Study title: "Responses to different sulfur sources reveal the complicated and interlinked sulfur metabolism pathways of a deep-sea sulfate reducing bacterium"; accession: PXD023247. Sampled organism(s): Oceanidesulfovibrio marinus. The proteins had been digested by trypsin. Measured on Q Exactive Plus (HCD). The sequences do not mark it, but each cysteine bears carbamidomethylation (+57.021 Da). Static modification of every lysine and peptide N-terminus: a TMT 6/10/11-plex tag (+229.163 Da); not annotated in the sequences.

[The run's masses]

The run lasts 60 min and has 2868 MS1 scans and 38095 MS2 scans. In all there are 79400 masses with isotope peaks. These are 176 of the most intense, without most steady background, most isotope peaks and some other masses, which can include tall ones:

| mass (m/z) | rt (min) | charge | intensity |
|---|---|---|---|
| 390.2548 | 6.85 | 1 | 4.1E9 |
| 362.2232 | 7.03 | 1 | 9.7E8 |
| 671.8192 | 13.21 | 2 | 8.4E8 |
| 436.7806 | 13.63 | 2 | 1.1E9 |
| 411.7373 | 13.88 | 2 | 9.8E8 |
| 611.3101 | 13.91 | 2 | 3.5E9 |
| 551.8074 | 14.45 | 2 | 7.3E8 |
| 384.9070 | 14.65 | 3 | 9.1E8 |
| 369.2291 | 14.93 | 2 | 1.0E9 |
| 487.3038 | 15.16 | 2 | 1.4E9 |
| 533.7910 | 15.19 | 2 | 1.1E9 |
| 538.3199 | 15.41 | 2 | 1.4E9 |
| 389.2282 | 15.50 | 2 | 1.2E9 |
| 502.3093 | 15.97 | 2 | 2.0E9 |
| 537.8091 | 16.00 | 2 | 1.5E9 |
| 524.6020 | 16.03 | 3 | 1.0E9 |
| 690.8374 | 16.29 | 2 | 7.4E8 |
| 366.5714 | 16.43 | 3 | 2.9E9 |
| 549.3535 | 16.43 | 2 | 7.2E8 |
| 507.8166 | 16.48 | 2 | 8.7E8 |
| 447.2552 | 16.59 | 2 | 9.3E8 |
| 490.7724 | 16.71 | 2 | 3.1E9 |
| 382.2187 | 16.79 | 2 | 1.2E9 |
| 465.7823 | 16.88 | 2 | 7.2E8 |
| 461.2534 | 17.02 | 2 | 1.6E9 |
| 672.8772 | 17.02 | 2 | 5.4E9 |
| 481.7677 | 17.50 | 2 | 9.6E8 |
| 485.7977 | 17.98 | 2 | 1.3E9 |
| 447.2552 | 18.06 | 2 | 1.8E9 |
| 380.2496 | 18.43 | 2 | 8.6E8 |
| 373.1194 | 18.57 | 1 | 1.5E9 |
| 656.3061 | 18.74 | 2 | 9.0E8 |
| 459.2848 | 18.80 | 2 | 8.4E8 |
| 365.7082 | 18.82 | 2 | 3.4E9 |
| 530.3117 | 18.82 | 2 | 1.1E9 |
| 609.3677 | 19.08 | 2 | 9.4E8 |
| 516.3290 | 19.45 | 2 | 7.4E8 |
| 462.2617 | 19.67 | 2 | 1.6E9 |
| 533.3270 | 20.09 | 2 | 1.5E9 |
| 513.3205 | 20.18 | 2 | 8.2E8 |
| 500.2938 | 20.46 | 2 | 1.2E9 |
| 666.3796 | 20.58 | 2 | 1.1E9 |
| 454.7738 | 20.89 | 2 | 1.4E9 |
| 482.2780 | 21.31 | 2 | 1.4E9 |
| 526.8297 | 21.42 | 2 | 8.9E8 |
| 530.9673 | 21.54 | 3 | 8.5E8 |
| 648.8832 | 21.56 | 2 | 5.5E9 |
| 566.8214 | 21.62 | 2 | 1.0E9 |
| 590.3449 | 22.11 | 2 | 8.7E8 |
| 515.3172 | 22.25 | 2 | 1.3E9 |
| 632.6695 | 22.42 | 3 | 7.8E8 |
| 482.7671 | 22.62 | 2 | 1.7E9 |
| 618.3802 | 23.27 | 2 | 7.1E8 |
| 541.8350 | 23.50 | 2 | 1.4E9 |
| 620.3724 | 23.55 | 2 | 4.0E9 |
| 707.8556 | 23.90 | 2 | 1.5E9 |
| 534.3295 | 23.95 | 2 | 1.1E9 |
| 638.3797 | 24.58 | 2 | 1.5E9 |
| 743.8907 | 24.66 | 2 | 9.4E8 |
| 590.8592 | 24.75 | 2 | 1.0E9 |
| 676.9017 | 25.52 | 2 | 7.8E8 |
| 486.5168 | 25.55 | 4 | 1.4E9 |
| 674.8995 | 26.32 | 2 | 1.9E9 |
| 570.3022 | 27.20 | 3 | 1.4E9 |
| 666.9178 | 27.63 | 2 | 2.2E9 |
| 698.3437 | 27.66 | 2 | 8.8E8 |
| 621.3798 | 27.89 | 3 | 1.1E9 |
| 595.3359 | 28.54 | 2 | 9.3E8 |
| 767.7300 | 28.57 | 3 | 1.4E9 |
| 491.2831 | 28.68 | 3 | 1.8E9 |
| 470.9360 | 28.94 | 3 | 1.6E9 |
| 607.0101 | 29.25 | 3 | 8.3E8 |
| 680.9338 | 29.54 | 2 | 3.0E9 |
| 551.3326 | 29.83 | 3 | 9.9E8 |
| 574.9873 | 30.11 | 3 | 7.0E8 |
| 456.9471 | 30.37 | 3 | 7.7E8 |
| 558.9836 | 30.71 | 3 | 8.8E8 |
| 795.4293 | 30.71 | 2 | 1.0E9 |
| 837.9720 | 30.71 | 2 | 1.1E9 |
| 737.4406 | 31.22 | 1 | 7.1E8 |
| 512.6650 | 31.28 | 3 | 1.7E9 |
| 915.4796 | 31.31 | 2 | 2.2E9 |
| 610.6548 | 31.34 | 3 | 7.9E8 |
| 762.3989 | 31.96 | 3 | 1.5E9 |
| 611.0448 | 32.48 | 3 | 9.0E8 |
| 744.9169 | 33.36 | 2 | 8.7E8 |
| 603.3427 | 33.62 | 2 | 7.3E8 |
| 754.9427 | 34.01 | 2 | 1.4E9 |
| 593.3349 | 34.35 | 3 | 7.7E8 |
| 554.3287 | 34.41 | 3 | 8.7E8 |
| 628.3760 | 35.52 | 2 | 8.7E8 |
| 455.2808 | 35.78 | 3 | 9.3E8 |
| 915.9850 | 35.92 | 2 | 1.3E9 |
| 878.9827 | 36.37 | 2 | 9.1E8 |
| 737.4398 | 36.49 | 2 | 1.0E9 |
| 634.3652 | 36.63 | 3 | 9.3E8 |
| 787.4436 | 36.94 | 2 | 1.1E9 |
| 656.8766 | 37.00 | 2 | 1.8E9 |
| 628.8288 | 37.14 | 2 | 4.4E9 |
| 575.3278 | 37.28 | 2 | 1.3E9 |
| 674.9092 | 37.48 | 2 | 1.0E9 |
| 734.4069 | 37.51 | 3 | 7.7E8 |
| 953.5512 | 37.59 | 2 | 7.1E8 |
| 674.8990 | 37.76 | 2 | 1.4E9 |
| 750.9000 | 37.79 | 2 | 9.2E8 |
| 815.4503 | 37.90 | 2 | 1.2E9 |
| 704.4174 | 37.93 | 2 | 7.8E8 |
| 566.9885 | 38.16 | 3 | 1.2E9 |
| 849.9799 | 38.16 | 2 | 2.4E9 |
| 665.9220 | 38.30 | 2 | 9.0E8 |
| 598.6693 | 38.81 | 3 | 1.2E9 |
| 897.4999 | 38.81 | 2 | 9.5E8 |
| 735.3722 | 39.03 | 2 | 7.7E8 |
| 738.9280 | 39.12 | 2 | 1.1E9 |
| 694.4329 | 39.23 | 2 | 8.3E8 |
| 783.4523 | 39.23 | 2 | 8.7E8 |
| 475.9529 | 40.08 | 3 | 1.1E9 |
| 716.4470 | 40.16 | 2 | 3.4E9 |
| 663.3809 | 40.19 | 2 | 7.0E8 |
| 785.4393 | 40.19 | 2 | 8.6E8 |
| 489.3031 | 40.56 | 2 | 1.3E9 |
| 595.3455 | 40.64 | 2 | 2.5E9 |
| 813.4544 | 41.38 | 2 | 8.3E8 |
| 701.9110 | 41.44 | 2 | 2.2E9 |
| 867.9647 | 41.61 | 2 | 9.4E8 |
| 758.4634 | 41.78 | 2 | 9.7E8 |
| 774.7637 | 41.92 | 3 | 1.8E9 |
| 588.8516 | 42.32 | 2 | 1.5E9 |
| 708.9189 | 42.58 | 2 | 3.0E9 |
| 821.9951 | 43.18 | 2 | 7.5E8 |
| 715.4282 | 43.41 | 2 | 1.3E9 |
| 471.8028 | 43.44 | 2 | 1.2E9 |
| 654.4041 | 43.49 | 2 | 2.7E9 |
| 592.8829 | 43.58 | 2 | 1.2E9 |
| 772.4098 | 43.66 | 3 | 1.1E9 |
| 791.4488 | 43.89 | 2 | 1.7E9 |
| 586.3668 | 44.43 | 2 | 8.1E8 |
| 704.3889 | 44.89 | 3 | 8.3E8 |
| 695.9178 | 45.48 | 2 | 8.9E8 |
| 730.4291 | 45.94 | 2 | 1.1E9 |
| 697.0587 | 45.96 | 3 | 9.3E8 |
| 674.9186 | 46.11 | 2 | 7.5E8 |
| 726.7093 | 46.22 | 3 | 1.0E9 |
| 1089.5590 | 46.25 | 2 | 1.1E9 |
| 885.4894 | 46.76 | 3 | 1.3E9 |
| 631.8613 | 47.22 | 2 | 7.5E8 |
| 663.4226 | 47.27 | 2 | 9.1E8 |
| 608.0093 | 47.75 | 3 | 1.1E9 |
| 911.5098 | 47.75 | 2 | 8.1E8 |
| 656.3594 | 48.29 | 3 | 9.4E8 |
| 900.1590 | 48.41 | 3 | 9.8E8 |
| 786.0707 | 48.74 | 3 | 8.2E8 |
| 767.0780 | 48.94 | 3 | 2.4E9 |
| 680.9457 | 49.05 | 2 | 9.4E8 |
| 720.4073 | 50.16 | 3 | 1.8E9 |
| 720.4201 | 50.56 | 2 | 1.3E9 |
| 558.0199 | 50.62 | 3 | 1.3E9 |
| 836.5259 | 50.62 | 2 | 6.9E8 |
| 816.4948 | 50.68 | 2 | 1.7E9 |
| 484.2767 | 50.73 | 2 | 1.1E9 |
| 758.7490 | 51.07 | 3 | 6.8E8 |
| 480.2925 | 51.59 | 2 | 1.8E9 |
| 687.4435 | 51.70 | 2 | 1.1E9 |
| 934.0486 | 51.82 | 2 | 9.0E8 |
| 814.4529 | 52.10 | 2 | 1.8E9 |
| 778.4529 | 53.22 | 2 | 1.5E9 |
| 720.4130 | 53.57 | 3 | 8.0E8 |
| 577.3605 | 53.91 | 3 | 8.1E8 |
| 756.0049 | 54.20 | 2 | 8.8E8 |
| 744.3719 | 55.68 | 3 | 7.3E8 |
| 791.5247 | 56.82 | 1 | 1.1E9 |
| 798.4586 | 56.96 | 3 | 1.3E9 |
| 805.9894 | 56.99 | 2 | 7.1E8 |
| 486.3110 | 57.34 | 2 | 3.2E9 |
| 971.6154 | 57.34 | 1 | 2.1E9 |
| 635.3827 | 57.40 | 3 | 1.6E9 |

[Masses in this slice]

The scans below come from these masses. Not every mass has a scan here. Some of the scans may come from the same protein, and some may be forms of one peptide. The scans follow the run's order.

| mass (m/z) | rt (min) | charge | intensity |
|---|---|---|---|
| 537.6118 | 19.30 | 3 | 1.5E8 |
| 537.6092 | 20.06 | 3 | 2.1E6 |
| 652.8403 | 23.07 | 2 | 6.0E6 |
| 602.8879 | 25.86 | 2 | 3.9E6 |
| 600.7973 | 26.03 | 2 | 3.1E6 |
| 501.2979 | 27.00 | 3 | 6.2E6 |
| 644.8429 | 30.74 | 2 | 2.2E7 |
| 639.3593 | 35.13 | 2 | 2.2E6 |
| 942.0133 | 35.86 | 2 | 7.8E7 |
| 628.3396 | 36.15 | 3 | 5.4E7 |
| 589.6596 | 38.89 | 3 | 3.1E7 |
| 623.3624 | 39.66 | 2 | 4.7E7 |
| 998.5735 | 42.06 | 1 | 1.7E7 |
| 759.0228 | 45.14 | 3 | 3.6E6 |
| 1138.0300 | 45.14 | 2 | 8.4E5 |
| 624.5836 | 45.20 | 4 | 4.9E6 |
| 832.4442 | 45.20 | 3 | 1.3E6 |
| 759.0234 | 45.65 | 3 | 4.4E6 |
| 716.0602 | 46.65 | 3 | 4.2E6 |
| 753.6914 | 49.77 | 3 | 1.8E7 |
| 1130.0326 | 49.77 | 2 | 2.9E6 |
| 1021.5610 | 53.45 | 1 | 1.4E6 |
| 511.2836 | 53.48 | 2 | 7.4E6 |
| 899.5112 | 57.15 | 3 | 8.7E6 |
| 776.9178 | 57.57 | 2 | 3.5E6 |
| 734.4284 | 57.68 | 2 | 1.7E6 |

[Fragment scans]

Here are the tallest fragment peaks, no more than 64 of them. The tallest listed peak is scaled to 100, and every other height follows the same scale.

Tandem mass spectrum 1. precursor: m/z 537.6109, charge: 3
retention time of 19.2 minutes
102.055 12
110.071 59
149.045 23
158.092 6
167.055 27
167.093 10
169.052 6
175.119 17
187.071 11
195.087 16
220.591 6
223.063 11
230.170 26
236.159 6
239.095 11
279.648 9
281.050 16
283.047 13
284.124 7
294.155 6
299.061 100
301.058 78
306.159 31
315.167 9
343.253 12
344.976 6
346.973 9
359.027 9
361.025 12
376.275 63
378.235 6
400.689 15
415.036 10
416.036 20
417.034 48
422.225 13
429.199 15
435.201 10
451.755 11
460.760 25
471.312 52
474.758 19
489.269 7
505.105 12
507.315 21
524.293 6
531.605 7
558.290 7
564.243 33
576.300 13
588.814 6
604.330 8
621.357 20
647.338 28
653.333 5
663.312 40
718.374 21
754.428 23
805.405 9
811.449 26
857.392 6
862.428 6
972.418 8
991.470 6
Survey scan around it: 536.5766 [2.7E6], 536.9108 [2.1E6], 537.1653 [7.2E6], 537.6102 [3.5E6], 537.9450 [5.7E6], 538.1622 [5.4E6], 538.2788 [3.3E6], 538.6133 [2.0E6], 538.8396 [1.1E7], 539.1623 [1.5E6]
Putative peptide: LQPADGHVEEMR, probability 0.99
Protein: Aminopeptidase P family protein (E8L03_18270, A0ABX6NJI9)
Labelled peaks: 102.055 = E immonium | 110.071 = H immonium | 158.092 = y1-NH3 | 175.119 = y1 | 230.170 = intact tag | 284.124 = internal-PAD | 294.155 = internal-GHV | 306.159 = y2 | 343.253 = b1 | 400.689 = y6++ | 429.199 = y7++ | 435.201 = y3 | 471.312 = b2 | 474.758 = b7++ | 524.293 = b8++ | 531.605 = parent-H2O+++ | 564.243 = y4 | 588.814 = b9++ | 653.333 = b10++ | 663.312 = y5 | 754.428 = b5 | 811.449 = b6 | 857.392 = y7 | 972.418 = y8

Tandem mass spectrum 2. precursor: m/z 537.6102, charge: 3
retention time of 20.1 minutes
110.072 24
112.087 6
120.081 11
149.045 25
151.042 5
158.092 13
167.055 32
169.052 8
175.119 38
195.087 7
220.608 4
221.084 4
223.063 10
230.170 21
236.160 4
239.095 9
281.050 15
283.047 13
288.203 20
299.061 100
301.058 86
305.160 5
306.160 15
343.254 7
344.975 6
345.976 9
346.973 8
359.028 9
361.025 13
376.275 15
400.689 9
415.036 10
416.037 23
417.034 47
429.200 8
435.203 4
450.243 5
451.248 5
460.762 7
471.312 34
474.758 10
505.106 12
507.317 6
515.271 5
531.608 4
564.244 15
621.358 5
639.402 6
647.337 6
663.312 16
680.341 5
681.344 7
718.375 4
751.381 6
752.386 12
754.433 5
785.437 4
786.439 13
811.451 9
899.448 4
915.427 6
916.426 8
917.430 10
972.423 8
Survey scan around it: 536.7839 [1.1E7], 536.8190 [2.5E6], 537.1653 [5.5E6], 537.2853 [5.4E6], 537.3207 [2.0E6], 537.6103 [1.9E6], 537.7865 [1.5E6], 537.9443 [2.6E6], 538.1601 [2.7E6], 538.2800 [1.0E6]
The same precursor as scan 1. Recurring here: that scan's y1, y2, y3, y4, y5, y6++, y7++ and y8.
Putative peptide: LQPADGHVEEMR, probability 0.99
Protein: Aminopeptidase P family protein (E8L03_18270, A0ABX6NJI9)
Labelled peaks: 110.072 = H immonium | 112.087 = R-NH3 immonium | 158.092 = y1-NH3 | 175.119 = y1 | 230.170 = intact tag | 306.160 = y2 | 343.254 = b1 | 400.689 = y6++ | 429.200 = y7++ | 435.203 = y3 | 471.312 = b2 | 474.758 = b7++ | 531.608 = parent-H2O+++ | 564.244 = y4 | 639.402 = b4 | 663.312 = y5 | 754.433 = b5 | 811.451 = b6 | 972.423 = y8

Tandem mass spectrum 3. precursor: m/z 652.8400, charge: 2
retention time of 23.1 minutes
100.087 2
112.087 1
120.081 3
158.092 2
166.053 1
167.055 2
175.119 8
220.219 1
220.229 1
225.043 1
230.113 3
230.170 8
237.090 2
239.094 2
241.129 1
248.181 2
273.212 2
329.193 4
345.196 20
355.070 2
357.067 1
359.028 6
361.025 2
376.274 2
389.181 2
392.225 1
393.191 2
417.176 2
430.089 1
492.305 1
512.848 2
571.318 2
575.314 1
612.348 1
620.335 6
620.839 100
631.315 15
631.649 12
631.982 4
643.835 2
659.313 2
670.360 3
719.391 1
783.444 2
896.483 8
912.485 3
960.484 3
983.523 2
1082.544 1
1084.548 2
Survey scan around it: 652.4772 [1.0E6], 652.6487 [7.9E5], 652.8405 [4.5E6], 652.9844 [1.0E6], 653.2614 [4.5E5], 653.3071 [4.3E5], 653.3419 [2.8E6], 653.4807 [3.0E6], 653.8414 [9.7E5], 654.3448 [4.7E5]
Putative peptide: DPVEIEAM[Oxidation]R, probability 0.99
Protein: Aminopeptidase P family protein (E8L03_18270, A0ABX6NJI9)
Labelled peaks: 112.087 = R-NH3 immonium | 158.092 = y1-NH3 | 175.119 = y1 | 230.170 = intact tag | 329.193 = y3-CH4SO | 345.196 = b1 | 393.191 = y3 | 571.318 = y5-CH4SO | 620.839 = parent-CH4SO++ | 643.835 = parent-H2O++ | 670.360 = b4 | 783.444 = b5 | 896.483 = y8-CH4SO | 912.485 = b6 | 960.484 = y8 | 983.523 = b7

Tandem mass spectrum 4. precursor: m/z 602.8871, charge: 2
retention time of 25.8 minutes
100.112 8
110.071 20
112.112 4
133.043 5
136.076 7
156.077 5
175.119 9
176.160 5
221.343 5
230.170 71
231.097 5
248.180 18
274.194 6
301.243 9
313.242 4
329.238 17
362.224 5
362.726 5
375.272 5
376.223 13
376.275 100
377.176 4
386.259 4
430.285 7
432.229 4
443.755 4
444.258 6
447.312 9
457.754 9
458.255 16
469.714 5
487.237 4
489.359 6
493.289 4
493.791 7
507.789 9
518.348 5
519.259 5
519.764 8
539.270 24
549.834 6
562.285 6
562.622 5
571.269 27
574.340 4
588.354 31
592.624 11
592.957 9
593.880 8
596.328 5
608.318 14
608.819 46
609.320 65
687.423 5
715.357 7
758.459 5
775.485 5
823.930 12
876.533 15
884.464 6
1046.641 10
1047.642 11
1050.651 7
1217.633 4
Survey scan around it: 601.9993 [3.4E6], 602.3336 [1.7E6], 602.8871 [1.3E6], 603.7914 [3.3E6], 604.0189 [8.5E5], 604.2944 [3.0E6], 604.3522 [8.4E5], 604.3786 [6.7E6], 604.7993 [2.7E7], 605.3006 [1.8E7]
Putative peptide: VTGSLAAK, probability 0.99
Protein: FdhD protein (E8L03_11305, A0ABX6NIN5)
Labelled peaks: 230.170 = intact tag | 301.243 = a1 | 329.238 = b1 | 376.275 = y1 | 430.285 = b2 | 447.312 = y2 | 518.348 = y3 | 574.340 = b4 | 593.880 = parent-H2O++ | 687.423 = b5 | 758.459 = b6 | 775.485 = y6 | 876.533 = y7

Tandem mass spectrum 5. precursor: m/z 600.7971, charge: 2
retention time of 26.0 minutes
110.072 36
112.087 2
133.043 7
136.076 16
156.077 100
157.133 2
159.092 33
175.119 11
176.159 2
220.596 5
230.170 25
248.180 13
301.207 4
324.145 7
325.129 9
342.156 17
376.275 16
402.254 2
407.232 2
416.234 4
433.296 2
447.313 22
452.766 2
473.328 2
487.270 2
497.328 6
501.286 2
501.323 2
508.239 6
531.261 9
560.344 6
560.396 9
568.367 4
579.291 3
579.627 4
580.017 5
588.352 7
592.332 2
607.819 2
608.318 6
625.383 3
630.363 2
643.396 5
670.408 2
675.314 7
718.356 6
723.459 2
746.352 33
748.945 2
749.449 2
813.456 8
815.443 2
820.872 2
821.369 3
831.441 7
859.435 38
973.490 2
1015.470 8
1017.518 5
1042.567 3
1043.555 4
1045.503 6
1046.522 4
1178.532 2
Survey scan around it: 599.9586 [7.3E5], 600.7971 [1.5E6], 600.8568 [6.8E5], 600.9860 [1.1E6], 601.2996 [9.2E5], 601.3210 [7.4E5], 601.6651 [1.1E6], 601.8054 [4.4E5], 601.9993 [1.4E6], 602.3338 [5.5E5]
Putative peptide: ADDSGALWH, probability 0.99
Protein: SPOR domain-containing protein (E8L03_08835, A0ABX6NEJ6)
Labelled peaks: 110.072 = H immonium | 156.077 = y1 | 159.092 = W immonium | 230.170 = intact tag | 301.207 = b1 | 324.145 = y2-H2O | 342.156 = y2 | 416.234 = b2 | 531.261 = b3 | 675.314 = b5 | 718.356 = a6 | 746.352 = b6 | 831.441 = a7 | 859.435 = b7

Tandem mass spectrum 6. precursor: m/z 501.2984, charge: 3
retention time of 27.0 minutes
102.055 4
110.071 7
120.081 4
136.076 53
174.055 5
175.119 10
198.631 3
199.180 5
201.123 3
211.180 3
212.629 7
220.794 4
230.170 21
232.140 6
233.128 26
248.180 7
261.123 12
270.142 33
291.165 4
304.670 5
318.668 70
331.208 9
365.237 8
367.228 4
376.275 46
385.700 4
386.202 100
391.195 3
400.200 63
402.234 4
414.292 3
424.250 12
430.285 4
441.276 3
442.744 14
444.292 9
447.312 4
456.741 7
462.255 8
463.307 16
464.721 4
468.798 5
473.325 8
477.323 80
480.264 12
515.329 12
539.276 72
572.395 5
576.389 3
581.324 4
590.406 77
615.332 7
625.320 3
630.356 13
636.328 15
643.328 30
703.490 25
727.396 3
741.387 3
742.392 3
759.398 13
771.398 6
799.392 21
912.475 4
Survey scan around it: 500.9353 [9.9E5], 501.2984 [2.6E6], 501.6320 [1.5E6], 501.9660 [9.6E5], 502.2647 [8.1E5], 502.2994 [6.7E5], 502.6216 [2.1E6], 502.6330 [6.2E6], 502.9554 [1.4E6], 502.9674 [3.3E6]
Putative peptide: GHDPYILTK, probability 0.99
Protein: SPOR domain-containing protein (E8L03_08835, A0ABX6NEJ6)
Labelled peaks: 110.071 = H immonium | 136.076 = Y immonium | 212.629 = b2++ | 230.170 = intact tag | 233.128 = internal-PY-CO | 261.123 = internal-PY | 270.142 = b3++ | 318.668 = b4++ | 376.275 = y1 | 391.195 = b5-H2O++ | 400.200 = b5++ | 424.250 = b2 | 456.741 = b6++ | 477.323 = y2 | 539.276 = b3 | 572.395 = y3-H2O | 590.406 = y3 | 636.328 = b4 | 703.490 = y4 | 771.398 = a5 | 799.392 = b5 | 912.475 = b6
Probably mixed in: YSYVEDAIVGR, charge 3, m/z 500.94; its peaks: 175.119 = y1 | 232.140 = y2 | 331.208 = y3 | 444.292 = y4 | 480.264 = b2 | 515.329 = y5 | 630.356 = y6 | 643.328 = b3 | 742.392 = b4 | 759.398 = y7

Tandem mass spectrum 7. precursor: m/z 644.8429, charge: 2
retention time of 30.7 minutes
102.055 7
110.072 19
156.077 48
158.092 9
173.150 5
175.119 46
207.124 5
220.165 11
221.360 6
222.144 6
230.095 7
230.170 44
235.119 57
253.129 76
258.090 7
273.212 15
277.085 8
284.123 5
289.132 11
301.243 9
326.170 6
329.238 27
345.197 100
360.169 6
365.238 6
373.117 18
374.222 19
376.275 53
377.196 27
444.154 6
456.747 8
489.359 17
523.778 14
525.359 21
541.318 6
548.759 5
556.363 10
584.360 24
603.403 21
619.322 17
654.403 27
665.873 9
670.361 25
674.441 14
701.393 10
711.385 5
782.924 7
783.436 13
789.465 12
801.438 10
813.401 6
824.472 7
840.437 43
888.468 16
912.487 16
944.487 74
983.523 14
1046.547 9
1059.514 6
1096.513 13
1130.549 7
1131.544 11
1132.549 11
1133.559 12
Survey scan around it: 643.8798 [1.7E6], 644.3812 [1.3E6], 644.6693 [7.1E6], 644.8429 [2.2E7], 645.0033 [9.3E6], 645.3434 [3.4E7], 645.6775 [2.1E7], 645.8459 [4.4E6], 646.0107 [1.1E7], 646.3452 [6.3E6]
Relative to scan 3, the neutral mass is about 15.99 Da lighter. Shared peaks include scan 3's b1, b4, b5, b6, b7 and y1. Moved by the same mass: that scan's y3 to 377.196, y8 to 944.487.
Putative peptide: DPVEIEAMR, probability 0.99
Protein: Aminopeptidase P family protein (E8L03_18270, A0ABX6NJI9)
Labelled peaks: 102.055 = E immonium | 158.092 = y1-NH3 | 175.119 = y1 | 230.170 = intact tag | 289.132 = y2-NH3 | 326.170 = internal-PVE | 345.197 = b1 | 360.169 = y3-NH3 | 377.196 = y3 | 541.318 = b3 | 619.322 = y5 | 670.361 = b4 | 783.436 = b5 | 912.487 = b6 | 944.487 = y8 | 983.523 = b7
Probably mixed in: VPVEM[Oxidation]SPCDANIK, charge 3, m/z 645.34; its peaks: 376.275 = y1 | 489.359 = y2 | 525.359 = b3 | 603.403 = y3 | 654.403 = b4 | 674.441 = y4 | 789.465 = y5 | 801.438 = b5 | 888.468 = b6 | 1046.547 = y7

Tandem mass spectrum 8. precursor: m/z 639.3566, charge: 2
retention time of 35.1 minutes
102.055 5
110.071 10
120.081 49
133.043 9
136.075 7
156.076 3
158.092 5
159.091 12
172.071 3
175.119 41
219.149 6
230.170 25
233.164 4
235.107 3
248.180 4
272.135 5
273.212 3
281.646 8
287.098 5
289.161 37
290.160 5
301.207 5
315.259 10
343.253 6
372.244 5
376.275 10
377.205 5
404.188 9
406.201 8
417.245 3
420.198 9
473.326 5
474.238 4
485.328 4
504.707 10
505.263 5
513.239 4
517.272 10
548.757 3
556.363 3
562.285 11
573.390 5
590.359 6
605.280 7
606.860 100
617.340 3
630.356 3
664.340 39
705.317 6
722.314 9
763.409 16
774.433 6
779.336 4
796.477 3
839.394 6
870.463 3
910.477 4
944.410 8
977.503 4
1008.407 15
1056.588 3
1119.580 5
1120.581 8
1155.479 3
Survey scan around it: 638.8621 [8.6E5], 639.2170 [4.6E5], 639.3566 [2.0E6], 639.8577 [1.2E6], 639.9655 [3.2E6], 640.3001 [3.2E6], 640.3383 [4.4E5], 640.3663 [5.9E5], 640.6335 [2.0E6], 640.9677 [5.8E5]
Putative peptide: AALAW[Dioxidation]VTER, probability 0.90
Protein: DUF309 domain-containing protein (DQK91_07330, A0A6P1ZM24)
Labelled peaks: 102.055 = E immonium | 158.092 = y1-NH3 | 159.091 = W immonium | 175.119 = y1 | 230.170 = intact tag | 273.212 = a1 | 301.207 = b1 | 372.244 = b2 | 485.328 = b3 | 556.363 = b4 | 630.356 = parent-H2O++ | 705.317 = y5-NH3 | 774.433 = b5 | 977.503 = y8

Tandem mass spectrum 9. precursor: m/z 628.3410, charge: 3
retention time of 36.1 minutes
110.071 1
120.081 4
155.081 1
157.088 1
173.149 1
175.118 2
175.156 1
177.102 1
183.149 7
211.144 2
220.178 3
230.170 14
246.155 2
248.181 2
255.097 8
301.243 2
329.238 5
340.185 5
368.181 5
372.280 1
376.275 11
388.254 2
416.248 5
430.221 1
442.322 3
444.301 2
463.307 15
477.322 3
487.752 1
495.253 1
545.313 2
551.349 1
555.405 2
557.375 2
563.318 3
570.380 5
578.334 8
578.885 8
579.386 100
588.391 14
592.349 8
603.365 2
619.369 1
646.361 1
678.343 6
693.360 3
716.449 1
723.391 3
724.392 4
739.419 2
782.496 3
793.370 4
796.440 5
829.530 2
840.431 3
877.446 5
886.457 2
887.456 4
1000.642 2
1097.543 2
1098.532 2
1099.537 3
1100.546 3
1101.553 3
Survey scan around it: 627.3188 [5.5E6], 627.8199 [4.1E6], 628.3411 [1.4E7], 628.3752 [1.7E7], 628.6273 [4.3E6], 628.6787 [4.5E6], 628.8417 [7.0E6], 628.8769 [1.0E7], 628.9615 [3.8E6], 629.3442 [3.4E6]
Putative peptide: TVDTSSGPLGFESK, probability 0.90
Protein: Aminopeptidase P family protein (E8L03_18270, A0ABX6NJI9)
Labelled peaks: 120.081 = F immonium | 230.170 = intact tag | 376.275 = y1 | 463.307 = y2 | 545.313 = b3 | 592.349 = y3 | 646.361 = b4 | 739.419 = y4 | 796.440 = y5 | 877.446 = b7

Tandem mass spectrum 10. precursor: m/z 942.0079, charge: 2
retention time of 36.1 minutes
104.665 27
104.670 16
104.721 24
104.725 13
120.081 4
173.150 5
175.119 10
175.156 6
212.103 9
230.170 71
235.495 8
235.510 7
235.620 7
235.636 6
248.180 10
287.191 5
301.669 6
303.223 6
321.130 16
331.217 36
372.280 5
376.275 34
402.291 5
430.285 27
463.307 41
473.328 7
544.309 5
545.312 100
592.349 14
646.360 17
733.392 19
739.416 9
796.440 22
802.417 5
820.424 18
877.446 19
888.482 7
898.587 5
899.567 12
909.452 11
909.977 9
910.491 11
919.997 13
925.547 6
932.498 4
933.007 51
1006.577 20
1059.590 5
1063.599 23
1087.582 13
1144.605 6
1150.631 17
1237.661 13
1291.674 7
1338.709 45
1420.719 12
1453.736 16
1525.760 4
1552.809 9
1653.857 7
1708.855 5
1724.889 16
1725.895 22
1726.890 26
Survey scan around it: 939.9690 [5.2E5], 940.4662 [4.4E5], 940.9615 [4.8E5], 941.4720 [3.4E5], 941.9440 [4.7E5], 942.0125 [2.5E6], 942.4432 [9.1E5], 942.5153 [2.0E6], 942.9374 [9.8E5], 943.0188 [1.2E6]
Same neutral mass as scan 9, in a different charge state and at about the same time. Recurring here: scan 9's b3, b4, b7, y1, y2, y3, y4 and y5.
Putative peptide: TVDTSSGPLGFESK, probability 0.90
Protein: Aminopeptidase P family protein (E8L03_18270, A0ABX6NJI9)
Labelled peaks: 120.081 = F immonium | 230.170 = intact tag | 303.223 = a1 | 331.217 = b1 | 376.275 = y1 | 402.291 = a2 | 430.285 = b2 | 463.307 = y2 | 545.312 = b3 | 592.349 = y3 | 646.360 = b4 | 733.392 = b5 | 739.416 = y4 | 796.440 = y5 | 802.417 = b6-H2O | 820.424 = b6 | 877.446 = b7 | 933.007 = parent-H2O++ | 1006.577 = y7 | 1059.590 = a9 | 1063.599 = y8 | 1087.582 = b9 | 1144.605 = b10 | 1150.631 = y9 | 1237.661 = y10 | 1291.674 = b11 | 1338.709 = y11 | 1420.719 = b12 | 1453.736 = y12 | 1552.809 = y13

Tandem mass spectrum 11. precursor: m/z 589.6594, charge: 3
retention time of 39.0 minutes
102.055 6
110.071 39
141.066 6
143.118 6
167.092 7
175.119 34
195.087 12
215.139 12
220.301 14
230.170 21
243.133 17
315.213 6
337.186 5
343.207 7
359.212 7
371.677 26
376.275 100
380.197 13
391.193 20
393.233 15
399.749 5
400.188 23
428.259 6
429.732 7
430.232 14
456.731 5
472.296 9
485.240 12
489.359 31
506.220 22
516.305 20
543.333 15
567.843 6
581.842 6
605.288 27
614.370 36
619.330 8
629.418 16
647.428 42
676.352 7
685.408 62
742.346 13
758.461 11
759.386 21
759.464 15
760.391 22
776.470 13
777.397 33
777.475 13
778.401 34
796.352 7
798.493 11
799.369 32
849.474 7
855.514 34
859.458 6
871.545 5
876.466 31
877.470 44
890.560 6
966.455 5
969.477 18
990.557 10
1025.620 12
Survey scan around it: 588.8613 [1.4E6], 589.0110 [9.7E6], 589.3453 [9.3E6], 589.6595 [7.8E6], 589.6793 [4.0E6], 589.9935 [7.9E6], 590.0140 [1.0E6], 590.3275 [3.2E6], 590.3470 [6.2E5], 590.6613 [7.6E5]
Putative peptide: ELAAALGLGHVDTDR, probability 0.99
Protein: Shikimate kinase (aroK, A0A6P1ZQM2)
Labelled peaks: 102.055 = E immonium | 110.071 = H immonium | 175.119 = y1 | 230.170 = intact tag | 359.212 = b1 | 371.677 = y6++ | 391.193 = y3 | 400.188 = y7++ | 456.731 = y8++ | 472.296 = b2 | 485.240 = y9++ | 506.220 = y4 | 543.333 = b3 | 581.842 = b10++ | 605.288 = y5 | 614.370 = b4 | 685.408 = b5 | 742.346 = y6 | 798.493 = b6 | 799.369 = y7 | 855.514 = b7 | 969.477 = y9 | 1025.620 = b9
Probably mixed in: YPEGTVLEGTIK, charge 3, m/z 589.01; its peaks: 376.275 = y1 | 489.359 = y2 | 619.330 = b3 | 647.428 = y4 | 676.352 = b4 | 776.470 = y5 | 777.397 = b5 | 876.466 = b6

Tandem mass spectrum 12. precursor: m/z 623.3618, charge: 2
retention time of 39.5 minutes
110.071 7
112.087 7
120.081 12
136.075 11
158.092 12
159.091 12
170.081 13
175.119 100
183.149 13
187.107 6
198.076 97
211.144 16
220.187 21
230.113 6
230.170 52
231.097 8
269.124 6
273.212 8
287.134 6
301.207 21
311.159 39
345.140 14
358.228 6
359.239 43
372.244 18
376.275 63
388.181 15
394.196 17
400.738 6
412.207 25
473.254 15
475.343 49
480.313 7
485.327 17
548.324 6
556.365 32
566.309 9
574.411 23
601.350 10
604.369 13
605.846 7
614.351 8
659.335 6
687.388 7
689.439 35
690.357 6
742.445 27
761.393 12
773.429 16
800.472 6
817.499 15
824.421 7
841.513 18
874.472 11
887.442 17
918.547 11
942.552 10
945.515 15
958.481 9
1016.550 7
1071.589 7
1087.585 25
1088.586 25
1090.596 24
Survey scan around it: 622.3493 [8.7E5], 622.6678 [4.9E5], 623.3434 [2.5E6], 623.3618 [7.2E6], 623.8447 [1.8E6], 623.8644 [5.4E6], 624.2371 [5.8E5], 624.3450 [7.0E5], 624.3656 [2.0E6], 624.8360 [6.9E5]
Compared with scan 8, this peptide measures about 31.99 Da lighter. Recurring here: that scan's b1, b2, b3, b4 and y1. Shifted by that mass: scan 8's b5 to 742.445, y8 to 945.515.
Putative peptide: AALAWVTER, probability 0.99
Protein: DUF309 domain-containing protein (DQK91_07330, A0A6P1ZM24)
Labelled peaks: 112.087 = R-NH3 immonium | 158.092 = y1-NH3 | 159.091 = W immonium | 175.119 = y1 | 230.170 = intact tag | 273.212 = a1 | 287.134 = y2-NH3 | 301.207 = b1 | 372.244 = b2 | 388.181 = y3-NH3 | 485.327 = b3 | 556.365 = b4 | 614.351 = parent-H2O++ | 690.357 = y5 | 742.445 = b5 | 761.393 = y6 | 841.513 = b6 | 874.472 = y7 | 942.552 = b7 | 945.515 = y8
Probably mixed in: QDWIDAIR, charge 2, m/z 623.34; its peaks: 359.239 = y3 | 473.254 = b2 | 659.335 = b3 | 773.429 = y6 | 887.442 = b5 | 958.481 = b6

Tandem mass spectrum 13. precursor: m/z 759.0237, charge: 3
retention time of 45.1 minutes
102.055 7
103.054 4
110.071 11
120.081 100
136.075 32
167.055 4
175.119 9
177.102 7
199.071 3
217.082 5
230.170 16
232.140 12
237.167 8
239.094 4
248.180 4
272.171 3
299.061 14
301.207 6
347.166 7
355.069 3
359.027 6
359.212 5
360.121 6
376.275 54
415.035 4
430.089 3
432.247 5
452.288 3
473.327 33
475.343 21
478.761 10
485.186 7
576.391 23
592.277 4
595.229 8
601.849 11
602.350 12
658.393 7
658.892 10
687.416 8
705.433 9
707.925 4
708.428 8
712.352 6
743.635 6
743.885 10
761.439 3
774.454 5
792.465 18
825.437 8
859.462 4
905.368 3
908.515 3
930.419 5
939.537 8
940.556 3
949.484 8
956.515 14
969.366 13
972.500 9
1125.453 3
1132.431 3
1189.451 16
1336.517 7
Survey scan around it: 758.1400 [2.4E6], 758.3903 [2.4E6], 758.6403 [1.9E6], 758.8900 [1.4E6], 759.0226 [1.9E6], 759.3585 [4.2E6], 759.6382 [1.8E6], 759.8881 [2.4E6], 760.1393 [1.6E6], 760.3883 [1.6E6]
Putative peptide: AMCM[Oxidation]DDYGFFSETVK, probability 0.99
Protein: Aminopeptidase P family protein (E8L03_18270, A0ABX6NJI9)
Labelled peaks: 102.055 = E immonium | 120.081 = F immonium | 136.075 = Y immonium | 199.071 = internal-SE-H2O | 217.082 = internal-SE | 230.170 = intact tag | 301.207 = b1 | 376.275 = y1 | 432.247 = b2 | 475.343 = y2 | 576.391 = y3 | 592.277 = b3 | 687.416 = y4-H2O | 705.433 = y4 | 774.454 = y5-H2O | 792.465 = y5 | 905.368 = b6-CH4SO | 939.537 = y6 | 969.366 = b6 | 1125.453 = b8-CH4SO | 1132.431 = b7 | 1189.451 = b8 | 1336.517 = b9

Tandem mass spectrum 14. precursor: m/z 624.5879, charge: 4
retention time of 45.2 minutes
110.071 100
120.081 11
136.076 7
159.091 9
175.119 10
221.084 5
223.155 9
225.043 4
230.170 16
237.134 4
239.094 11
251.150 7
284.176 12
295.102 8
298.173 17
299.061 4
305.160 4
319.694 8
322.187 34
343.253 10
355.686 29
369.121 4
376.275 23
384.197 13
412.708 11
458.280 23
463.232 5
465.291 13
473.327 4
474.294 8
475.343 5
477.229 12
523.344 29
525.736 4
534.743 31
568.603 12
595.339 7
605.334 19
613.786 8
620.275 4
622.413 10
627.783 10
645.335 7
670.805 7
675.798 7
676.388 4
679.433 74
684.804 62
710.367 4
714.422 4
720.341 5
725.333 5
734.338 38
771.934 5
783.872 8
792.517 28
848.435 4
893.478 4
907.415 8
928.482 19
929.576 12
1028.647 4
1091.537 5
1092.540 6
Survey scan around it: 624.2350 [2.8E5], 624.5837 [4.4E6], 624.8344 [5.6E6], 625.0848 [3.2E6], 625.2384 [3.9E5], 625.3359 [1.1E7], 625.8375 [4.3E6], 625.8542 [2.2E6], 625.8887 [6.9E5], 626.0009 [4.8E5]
Putative peptide: LDHDGGEDWNVVHIGVFK, probability 0.90
Protein: SPOR domain-containing protein (E8L03_08835, A0ABX6NEJ6)
Labelled peaks: 110.071 = H immonium | 120.081 = F immonium | 159.091 = W immonium | 223.155 = internal-HI-CO | 230.170 = intact tag | 237.134 = internal-VH | 251.150 = internal-HI | 298.173 = b3++ | 343.253 = b1 | 355.686 = b4++ | 376.275 = y1 | 384.197 = b5++ | 412.708 = b6++ | 458.280 = b2 | 465.291 = y6++ | 477.229 = b7++ | 523.344 = y2 | 525.736 = b8-H2O++ | 534.743 = b8++ | 568.603 = b13+++ | 595.339 = b3 | 622.413 = y3 | 627.783 = b9++ | 675.798 = b10-H2O++ | 679.433 = y4 | 684.804 = b10++ | 710.367 = b4 | 714.422 = y10++ | 725.333 = b11-H2O++ | 734.338 = b11++ | 771.934 = y11++ | 783.872 = b12++ | 792.517 = y5 | 893.478 = y14++ | 929.576 = y6 | 1028.647 = y7
Probably mixed in: LMMPPEFR, charge 2, m/z 625.34; its peaks: 175.119 = y1 | 322.187 = y2 | 474.294 = b2 | 605.334 = b3 | 645.335 = y5 | 907.415 = y7 | 928.482 = b6

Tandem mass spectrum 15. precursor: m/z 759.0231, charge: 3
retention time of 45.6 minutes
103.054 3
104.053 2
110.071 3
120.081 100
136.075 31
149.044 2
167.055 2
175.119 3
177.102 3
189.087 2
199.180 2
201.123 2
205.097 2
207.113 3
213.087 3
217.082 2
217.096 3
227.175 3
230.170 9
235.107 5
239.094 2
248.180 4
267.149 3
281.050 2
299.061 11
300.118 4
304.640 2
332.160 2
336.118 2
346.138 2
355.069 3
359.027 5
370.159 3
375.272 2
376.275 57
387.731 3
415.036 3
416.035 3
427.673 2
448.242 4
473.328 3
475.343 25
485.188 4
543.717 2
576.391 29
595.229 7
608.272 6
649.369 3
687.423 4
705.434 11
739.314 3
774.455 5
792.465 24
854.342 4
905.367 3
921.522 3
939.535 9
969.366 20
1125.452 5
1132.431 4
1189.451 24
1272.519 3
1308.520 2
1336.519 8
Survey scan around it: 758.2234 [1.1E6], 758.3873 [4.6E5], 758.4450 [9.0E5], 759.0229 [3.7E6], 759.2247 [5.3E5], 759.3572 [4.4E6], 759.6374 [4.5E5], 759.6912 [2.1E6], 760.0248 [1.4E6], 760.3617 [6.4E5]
The same precursor as scan 13. A modification may sit on another residue here, which would move the fragments between the two sites. Shared peaks include that scan's b8, b9, y1, y2, y3, y4, y5 and y6.
Putative peptide: AM[Oxidation]CMDDYGFFSETVK, probability 0.99
Protein: Aminopeptidase P family protein (E8L03_18270, A0ABX6NJI9)
Labelled peaks: 104.053 = M immonium | 120.081 = F immonium | 136.075 = Y immonium | 177.102 = internal-GF-CO | 189.087 = internal-SE-CO | 201.123 = internal-TV | 205.097 = internal-GF | 207.113 = internal-FS-CO | 217.082 = internal-SE | 217.096 = internal-FS-H2O | 230.170 = intact tag | 235.107 = internal-FS | 336.118 = internal-DYG | 376.275 = y1 | 387.731 = y5-H2O++ | 448.242 = b2 | 475.343 = y2 | 576.391 = y3 | 608.272 = b3 | 687.423 = y4-H2O | 705.434 = y4 | 739.314 = b4 | 774.455 = y5-H2O | 792.465 = y5 | 854.342 = b5 | 905.367 = b6-CH4SO | 921.522 = y6-H2O | 939.535 = y6 | 969.366 = b6 | 1125.452 = b8-CH4SO | 1132.431 = b7 | 1189.451 = b8 | 1272.519 = b9-CH4SO | 1308.520 = a9 | 1336.519 = b9

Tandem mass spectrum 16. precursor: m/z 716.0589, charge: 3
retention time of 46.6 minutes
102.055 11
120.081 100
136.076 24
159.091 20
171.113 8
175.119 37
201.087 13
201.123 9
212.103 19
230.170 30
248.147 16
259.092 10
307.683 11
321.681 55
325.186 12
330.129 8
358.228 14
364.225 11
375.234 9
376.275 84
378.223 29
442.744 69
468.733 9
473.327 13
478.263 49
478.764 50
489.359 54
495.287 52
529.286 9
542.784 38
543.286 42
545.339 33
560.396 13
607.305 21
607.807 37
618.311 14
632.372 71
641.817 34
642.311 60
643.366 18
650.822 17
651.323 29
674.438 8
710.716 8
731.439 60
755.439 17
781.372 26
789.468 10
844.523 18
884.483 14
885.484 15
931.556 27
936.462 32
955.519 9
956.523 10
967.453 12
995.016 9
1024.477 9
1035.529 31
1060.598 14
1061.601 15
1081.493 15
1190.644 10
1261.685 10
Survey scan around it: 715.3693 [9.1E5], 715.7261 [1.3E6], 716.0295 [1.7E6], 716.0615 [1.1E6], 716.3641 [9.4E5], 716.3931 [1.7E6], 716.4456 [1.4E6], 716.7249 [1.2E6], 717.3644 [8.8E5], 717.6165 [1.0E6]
Putative peptide: QHFLEAEESLVSGLTVR as its M+2 isotope, probability 0.99
Protein: Shikimate kinase (aroK, A0A6P1ZQM2)
Labelled peaks: 102.055 = E immonium | 120.081 = F immonium | 171.113 = internal-GL | 175.119 = y1 | 201.087 = internal-EA | 201.123 = internal-SL | 230.170 = intact tag | 248.147 = b2++ | 259.092 = internal-EE | 307.683 = y6-H2O++ | 321.681 = b3++ | 330.129 = internal-EAE | 358.228 = b1 | 375.234 = y3 | 378.223 = b4++ | 442.744 = b5++ | 478.263 = b6++ | 478.764 = b6++ 13C | 495.287 = b2 | 542.784 = b7++ | 543.286 = b7++ 13C | 545.339 = y5 | 607.305 = b8++ | 607.807 = b8++ 13C | 632.372 = y6 | 641.817 = b9-H2O++ | 642.311 = b9-NH3++ | 650.822 = b9++ | 651.323 = b9++ 13C | 731.439 = y7 | 755.439 = b4 | 844.523 = y8 | 884.483 = b5 | 885.484 = b5 13C | 931.556 = y9 | 955.519 = b6 | 956.523 = b6 13C | 1060.598 = y10 | 1061.601 = y10 13C

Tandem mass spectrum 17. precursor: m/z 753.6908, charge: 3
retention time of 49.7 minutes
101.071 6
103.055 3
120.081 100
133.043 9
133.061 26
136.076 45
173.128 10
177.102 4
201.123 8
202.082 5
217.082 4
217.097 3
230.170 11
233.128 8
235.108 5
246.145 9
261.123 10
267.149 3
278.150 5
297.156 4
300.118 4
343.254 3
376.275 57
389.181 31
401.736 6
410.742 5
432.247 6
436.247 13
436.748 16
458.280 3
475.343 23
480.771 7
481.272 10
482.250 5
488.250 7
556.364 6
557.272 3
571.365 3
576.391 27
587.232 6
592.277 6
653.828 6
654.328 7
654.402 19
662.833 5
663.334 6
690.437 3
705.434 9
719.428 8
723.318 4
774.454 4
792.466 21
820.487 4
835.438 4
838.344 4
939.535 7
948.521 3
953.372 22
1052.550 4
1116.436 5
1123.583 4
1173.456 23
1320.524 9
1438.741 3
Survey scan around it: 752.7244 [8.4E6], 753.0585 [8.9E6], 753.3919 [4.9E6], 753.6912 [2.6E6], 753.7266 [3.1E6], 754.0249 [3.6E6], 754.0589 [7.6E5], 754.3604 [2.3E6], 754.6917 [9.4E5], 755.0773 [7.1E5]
Against scan 15, this peptide measures about 16.00 Da lighter. Recurring here: scan 15's y1, y2, y3, y4, y5 and y6. Shifted by that mass: scan 15's b2 to 432.247, b3 to 592.277, b4 to 723.318, b5 to 838.344, b6 to 953.372.
Putative peptide: AMCMDDYGFFSETVK, probability 0.99
Protein: Aminopeptidase P family protein (E8L03_18270, A0ABX6NJI9)
Labelled peaks: 120.081 = F immonium | 133.043 = C(cam) immonium | 136.076 = Y immonium | 173.128 = internal-TV-CO | 201.123 = internal-TV | 217.082 = internal-SE | 217.097 = internal-FS-H2O | 230.170 = intact tag | 235.108 = internal-FS | 376.275 = y1 | 432.247 = b2 | 475.343 = y2 | 576.391 = y3 | 592.277 = b3 | 705.434 = y4 | 723.318 = b4 | 774.454 = y5-H2O | 792.466 = y5 | 838.344 = b5 | 939.535 = y6 | 953.372 = b6 | 1116.436 = b7 | 1173.456 = b8 | 1320.524 = b9

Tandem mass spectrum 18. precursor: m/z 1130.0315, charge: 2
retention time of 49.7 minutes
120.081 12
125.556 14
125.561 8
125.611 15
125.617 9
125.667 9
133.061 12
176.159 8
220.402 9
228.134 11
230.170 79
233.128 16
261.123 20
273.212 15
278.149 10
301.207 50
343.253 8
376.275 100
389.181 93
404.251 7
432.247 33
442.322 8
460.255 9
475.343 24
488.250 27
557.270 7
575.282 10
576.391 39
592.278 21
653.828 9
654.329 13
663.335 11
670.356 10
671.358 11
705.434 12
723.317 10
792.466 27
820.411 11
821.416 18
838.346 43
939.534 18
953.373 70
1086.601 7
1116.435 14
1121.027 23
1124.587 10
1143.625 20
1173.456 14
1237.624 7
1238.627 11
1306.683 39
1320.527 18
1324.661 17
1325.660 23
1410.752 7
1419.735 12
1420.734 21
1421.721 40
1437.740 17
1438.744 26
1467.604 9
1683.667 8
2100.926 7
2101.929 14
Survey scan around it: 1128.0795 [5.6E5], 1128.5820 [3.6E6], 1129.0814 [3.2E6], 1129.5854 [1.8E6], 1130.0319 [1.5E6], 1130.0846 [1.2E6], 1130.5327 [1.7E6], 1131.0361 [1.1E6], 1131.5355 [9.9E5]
Same neutral mass as scan 17, in a different charge state and at about the same time. Shared peaks include that scan's b8, b9, y1, y2, y3, y4, y5 and y6.
Putative peptide: AMCMDDYGFFSETVK, probability 0.99
Protein: Aminopeptidase P family protein (E8L03_18270, A0ABX6NJI9)
Labelled peaks: 120.081 = F immonium | 230.170 = intact tag | 273.212 = a1 | 301.207 = b1 | 376.275 = y1 | 404.251 = a2 | 432.247 = b2 | 475.343 = y2 | 576.391 = y3 | 592.278 = b3 | 705.434 = y4 | 723.317 = b4 | 792.466 = y5 | 838.346 = b5 | 939.534 = y6 | 953.373 = b6 | 1086.601 = y7 | 1116.435 = b7 | 1121.027 = parent-H2O++ | 1143.625 = y8 | 1173.456 = b8 | 1306.683 = y9 | 1320.527 = b9 | 1421.721 = y10 | 1467.604 = b10 | 1683.667 = b12

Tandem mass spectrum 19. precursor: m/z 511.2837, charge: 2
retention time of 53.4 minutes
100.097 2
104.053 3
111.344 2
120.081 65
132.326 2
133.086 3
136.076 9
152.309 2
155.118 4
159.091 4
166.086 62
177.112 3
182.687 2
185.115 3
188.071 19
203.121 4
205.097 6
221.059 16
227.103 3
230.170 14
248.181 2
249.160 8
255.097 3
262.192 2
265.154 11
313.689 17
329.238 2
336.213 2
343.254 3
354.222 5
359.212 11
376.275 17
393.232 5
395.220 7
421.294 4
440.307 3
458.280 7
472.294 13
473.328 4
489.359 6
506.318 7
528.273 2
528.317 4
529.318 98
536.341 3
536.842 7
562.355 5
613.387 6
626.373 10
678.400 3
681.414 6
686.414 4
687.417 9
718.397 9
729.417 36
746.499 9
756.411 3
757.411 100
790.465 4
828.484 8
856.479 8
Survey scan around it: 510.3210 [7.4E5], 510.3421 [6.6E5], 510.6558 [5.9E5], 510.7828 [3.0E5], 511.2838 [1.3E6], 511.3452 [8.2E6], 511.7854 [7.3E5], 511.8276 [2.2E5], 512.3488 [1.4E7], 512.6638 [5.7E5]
Putative peptide: ELGPMVF, probability 0.98
Protein: Shikimate kinase (aroK, A0A6P1ZQM2)
Labelled peaks: 104.053 = M immonium | 120.081 = F immonium | 166.086 = y1 | 230.170 = intact tag | 265.154 = y2 | 359.212 = b1 | 472.294 = b2 | 529.318 = b3 | 626.373 = b4 | 729.417 = a5 | 757.411 = b5 | 828.484 = a6 | 856.479 = b6

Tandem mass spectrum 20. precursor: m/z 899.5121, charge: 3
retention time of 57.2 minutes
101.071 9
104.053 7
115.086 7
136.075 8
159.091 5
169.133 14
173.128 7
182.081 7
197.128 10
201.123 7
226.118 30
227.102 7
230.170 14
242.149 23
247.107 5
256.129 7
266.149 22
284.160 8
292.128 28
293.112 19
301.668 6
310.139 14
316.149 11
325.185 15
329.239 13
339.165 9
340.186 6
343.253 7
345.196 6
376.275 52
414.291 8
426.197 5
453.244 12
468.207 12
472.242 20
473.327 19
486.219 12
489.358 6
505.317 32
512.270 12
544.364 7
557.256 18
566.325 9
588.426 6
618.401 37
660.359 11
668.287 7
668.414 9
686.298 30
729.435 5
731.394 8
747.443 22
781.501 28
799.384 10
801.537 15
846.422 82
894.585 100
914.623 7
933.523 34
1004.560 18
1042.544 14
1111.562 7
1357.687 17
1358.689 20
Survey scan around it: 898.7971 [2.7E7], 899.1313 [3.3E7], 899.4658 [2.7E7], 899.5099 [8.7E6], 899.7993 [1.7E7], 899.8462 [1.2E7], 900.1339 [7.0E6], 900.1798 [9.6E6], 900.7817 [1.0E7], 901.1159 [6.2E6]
Putative peptide: VPELLIPGTTEAELAWELEK, probability 0.99
Protein: Aminopeptidase P family protein (E8L03_18270, A0ABX6NJI9)
Labelled peaks: 159.091 = W immonium | 230.170 = intact tag | 256.129 = internal-PGT | 329.239 = b1 | 340.186 = internal-PEL | 376.275 = y1 | 486.219 = internal-PGTTE | 505.317 = y2 | 557.256 = internal-PGTTEA | 618.401 = y3 | 668.414 = b4 | 729.435 = y4-H2O | 747.443 = y4 | 781.501 = b5 | 894.585 = b6 | 933.523 = y5 | 1004.560 = y6

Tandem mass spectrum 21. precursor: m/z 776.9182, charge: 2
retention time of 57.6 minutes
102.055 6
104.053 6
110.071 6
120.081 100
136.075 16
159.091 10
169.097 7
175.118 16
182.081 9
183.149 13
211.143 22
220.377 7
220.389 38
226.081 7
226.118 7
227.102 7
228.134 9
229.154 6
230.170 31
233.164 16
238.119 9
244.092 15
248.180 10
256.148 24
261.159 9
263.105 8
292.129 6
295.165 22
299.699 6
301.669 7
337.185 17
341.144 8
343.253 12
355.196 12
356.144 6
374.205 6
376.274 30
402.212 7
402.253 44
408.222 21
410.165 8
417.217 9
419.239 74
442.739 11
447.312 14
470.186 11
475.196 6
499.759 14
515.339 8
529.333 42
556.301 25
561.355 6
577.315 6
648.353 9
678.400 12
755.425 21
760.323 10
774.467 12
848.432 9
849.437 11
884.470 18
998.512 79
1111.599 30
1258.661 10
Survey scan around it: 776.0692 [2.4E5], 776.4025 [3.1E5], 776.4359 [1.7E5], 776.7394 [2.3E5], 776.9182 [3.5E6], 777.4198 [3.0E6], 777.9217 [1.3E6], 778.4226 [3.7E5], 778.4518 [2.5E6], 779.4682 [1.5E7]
Putative peptide: LWPEENLFIY, probability 0.99
Protein: Aminopeptidase P family protein (E8L03_18270, A0ABX6NJI9)
Labelled peaks: 102.055 = E immonium | 120.081 = F immonium | 136.075 = Y immonium | 159.091 = W immonium | 182.081 = y1 | 230.170 = intact tag | 295.165 = y2 | 343.253 = b1 | 356.144 = internal-PEE | 470.186 = internal-PEEN | 529.333 = b2 | 755.425 = b4 | 884.470 = b5 | 998.512 = b6 | 1111.599 = b7 | 1258.661 = b8

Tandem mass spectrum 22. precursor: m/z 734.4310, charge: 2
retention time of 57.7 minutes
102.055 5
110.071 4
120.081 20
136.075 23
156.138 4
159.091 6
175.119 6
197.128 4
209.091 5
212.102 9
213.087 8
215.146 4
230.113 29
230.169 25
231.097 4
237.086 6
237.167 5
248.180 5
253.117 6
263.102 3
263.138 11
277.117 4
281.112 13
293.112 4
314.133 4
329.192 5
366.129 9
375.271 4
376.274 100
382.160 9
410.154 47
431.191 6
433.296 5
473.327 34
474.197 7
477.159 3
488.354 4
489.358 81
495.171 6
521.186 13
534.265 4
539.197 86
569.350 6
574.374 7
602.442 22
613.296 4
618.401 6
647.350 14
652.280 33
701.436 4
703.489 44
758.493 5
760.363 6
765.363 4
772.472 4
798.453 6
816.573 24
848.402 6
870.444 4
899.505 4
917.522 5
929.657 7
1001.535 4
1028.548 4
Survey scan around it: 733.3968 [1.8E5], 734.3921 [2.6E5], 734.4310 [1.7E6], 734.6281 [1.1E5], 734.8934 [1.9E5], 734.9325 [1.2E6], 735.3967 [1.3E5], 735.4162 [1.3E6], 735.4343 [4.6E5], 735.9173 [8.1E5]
Putative peptide: unidentified

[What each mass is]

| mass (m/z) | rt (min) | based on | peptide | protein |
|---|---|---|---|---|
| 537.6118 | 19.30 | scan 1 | LQPADGHVEEMR | Aminopeptidase P family protein (A0ABX6NJI9) |
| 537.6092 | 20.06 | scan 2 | LQPADGHVEEMR | Aminopeptidase P family protein (A0ABX6NJI9) |
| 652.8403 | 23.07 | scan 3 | DPVEIEAM[Oxidation]R | Aminopeptidase P family protein (A0ABX6NJI9) |
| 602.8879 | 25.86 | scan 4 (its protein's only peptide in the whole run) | VTGSLAAK | FdhD protein (A0ABX6NIN5) (rests on one peptide) |
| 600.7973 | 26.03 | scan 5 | ADDSGALWH | SPOR domain-containing protein (A0ABX6NEJ6) |
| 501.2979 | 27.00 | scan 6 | GHDPYILTK | SPOR domain-containing protein (A0ABX6NEJ6) |
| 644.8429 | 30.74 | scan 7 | DPVEIEAMR | Aminopeptidase P family protein (A0ABX6NJI9) |
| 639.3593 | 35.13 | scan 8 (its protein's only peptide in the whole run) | AALAW[Dioxidation]VTER | DUF309 domain-containing protein (A0A6P1ZM24) (rests on one peptide) |
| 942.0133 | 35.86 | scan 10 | TVDTSSGPLGFESK | Aminopeptidase P family protein (A0ABX6NJI9) |
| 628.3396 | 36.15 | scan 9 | TVDTSSGPLGFESK | Aminopeptidase P family protein (A0ABX6NJI9) |
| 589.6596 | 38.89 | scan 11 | ELAAALGLGHVDTDR | aroK |
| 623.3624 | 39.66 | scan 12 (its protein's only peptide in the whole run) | AALAWVTER | DUF309 domain-containing protein (A0A6P1ZM24) (rests on one peptide) |
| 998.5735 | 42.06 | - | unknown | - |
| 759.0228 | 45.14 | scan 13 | AMCM[Oxidation]DDYGFFSETVK | Aminopeptidase P family protein (A0ABX6NJI9) |
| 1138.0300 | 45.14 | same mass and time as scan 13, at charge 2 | AMCM[Oxidation]DDYGFFSETVK | Aminopeptidase P family protein (A0ABX6NJI9) |
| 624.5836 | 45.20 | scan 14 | LDHDGGEDWNVVHIGVFK | SPOR domain-containing protein (A0ABX6NEJ6) |
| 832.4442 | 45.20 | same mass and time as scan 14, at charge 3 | LDHDGGEDWNVVHIGVFK | SPOR domain-containing protein (A0ABX6NEJ6) |
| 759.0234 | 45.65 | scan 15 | AM[Oxidation]CMDDYGFFSETVK | Aminopeptidase P family protein (A0ABX6NJI9) |
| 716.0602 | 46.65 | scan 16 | QHFLEAEESLVSGLTVR as its M+2 isotope | aroK |
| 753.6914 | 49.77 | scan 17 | AMCMDDYGFFSETVK | Aminopeptidase P family protein (A0ABX6NJI9) |
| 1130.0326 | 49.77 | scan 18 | AMCMDDYGFFSETVK | Aminopeptidase P family protein (A0ABX6NJI9) |
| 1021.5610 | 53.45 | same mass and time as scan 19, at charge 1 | ELGPMVF | aroK |
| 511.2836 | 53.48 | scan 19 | ELGPMVF | aroK |
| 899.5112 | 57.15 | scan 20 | VPELLIPGTTEAELAWELEK | Aminopeptidase P family protein (A0ABX6NJI9) |
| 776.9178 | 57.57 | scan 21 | LWPEENLFIY | Aminopeptidase P family protein (A0ABX6NJI9) |
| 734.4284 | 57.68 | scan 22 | unknown | - |

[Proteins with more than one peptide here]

- Scans 1, 2, 3, 7, 9, 10, 13, 15, 17, 18, 20 and 21: 6 peptides of Aminopeptidase P family protein (E8L03_18270, A0ABX6NJI9). These scans cover residues 76-85, 100-140, 144-152 and 165-184 of its 359 residues.
- Scans 5, 6 and 14: 3 peptides of SPOR domain-containing protein (E8L03_08835, A0ABX6NEJ6). These scans cover residues 101-118 and 196-213 of its 360 residues.
- Scans 11, 16 and 19: 3 peptides of Shikimate kinase (aroK, A0A6P1ZQM2). These scans cover residues 34-48, 68-84 and 106-112 of its 180 residues.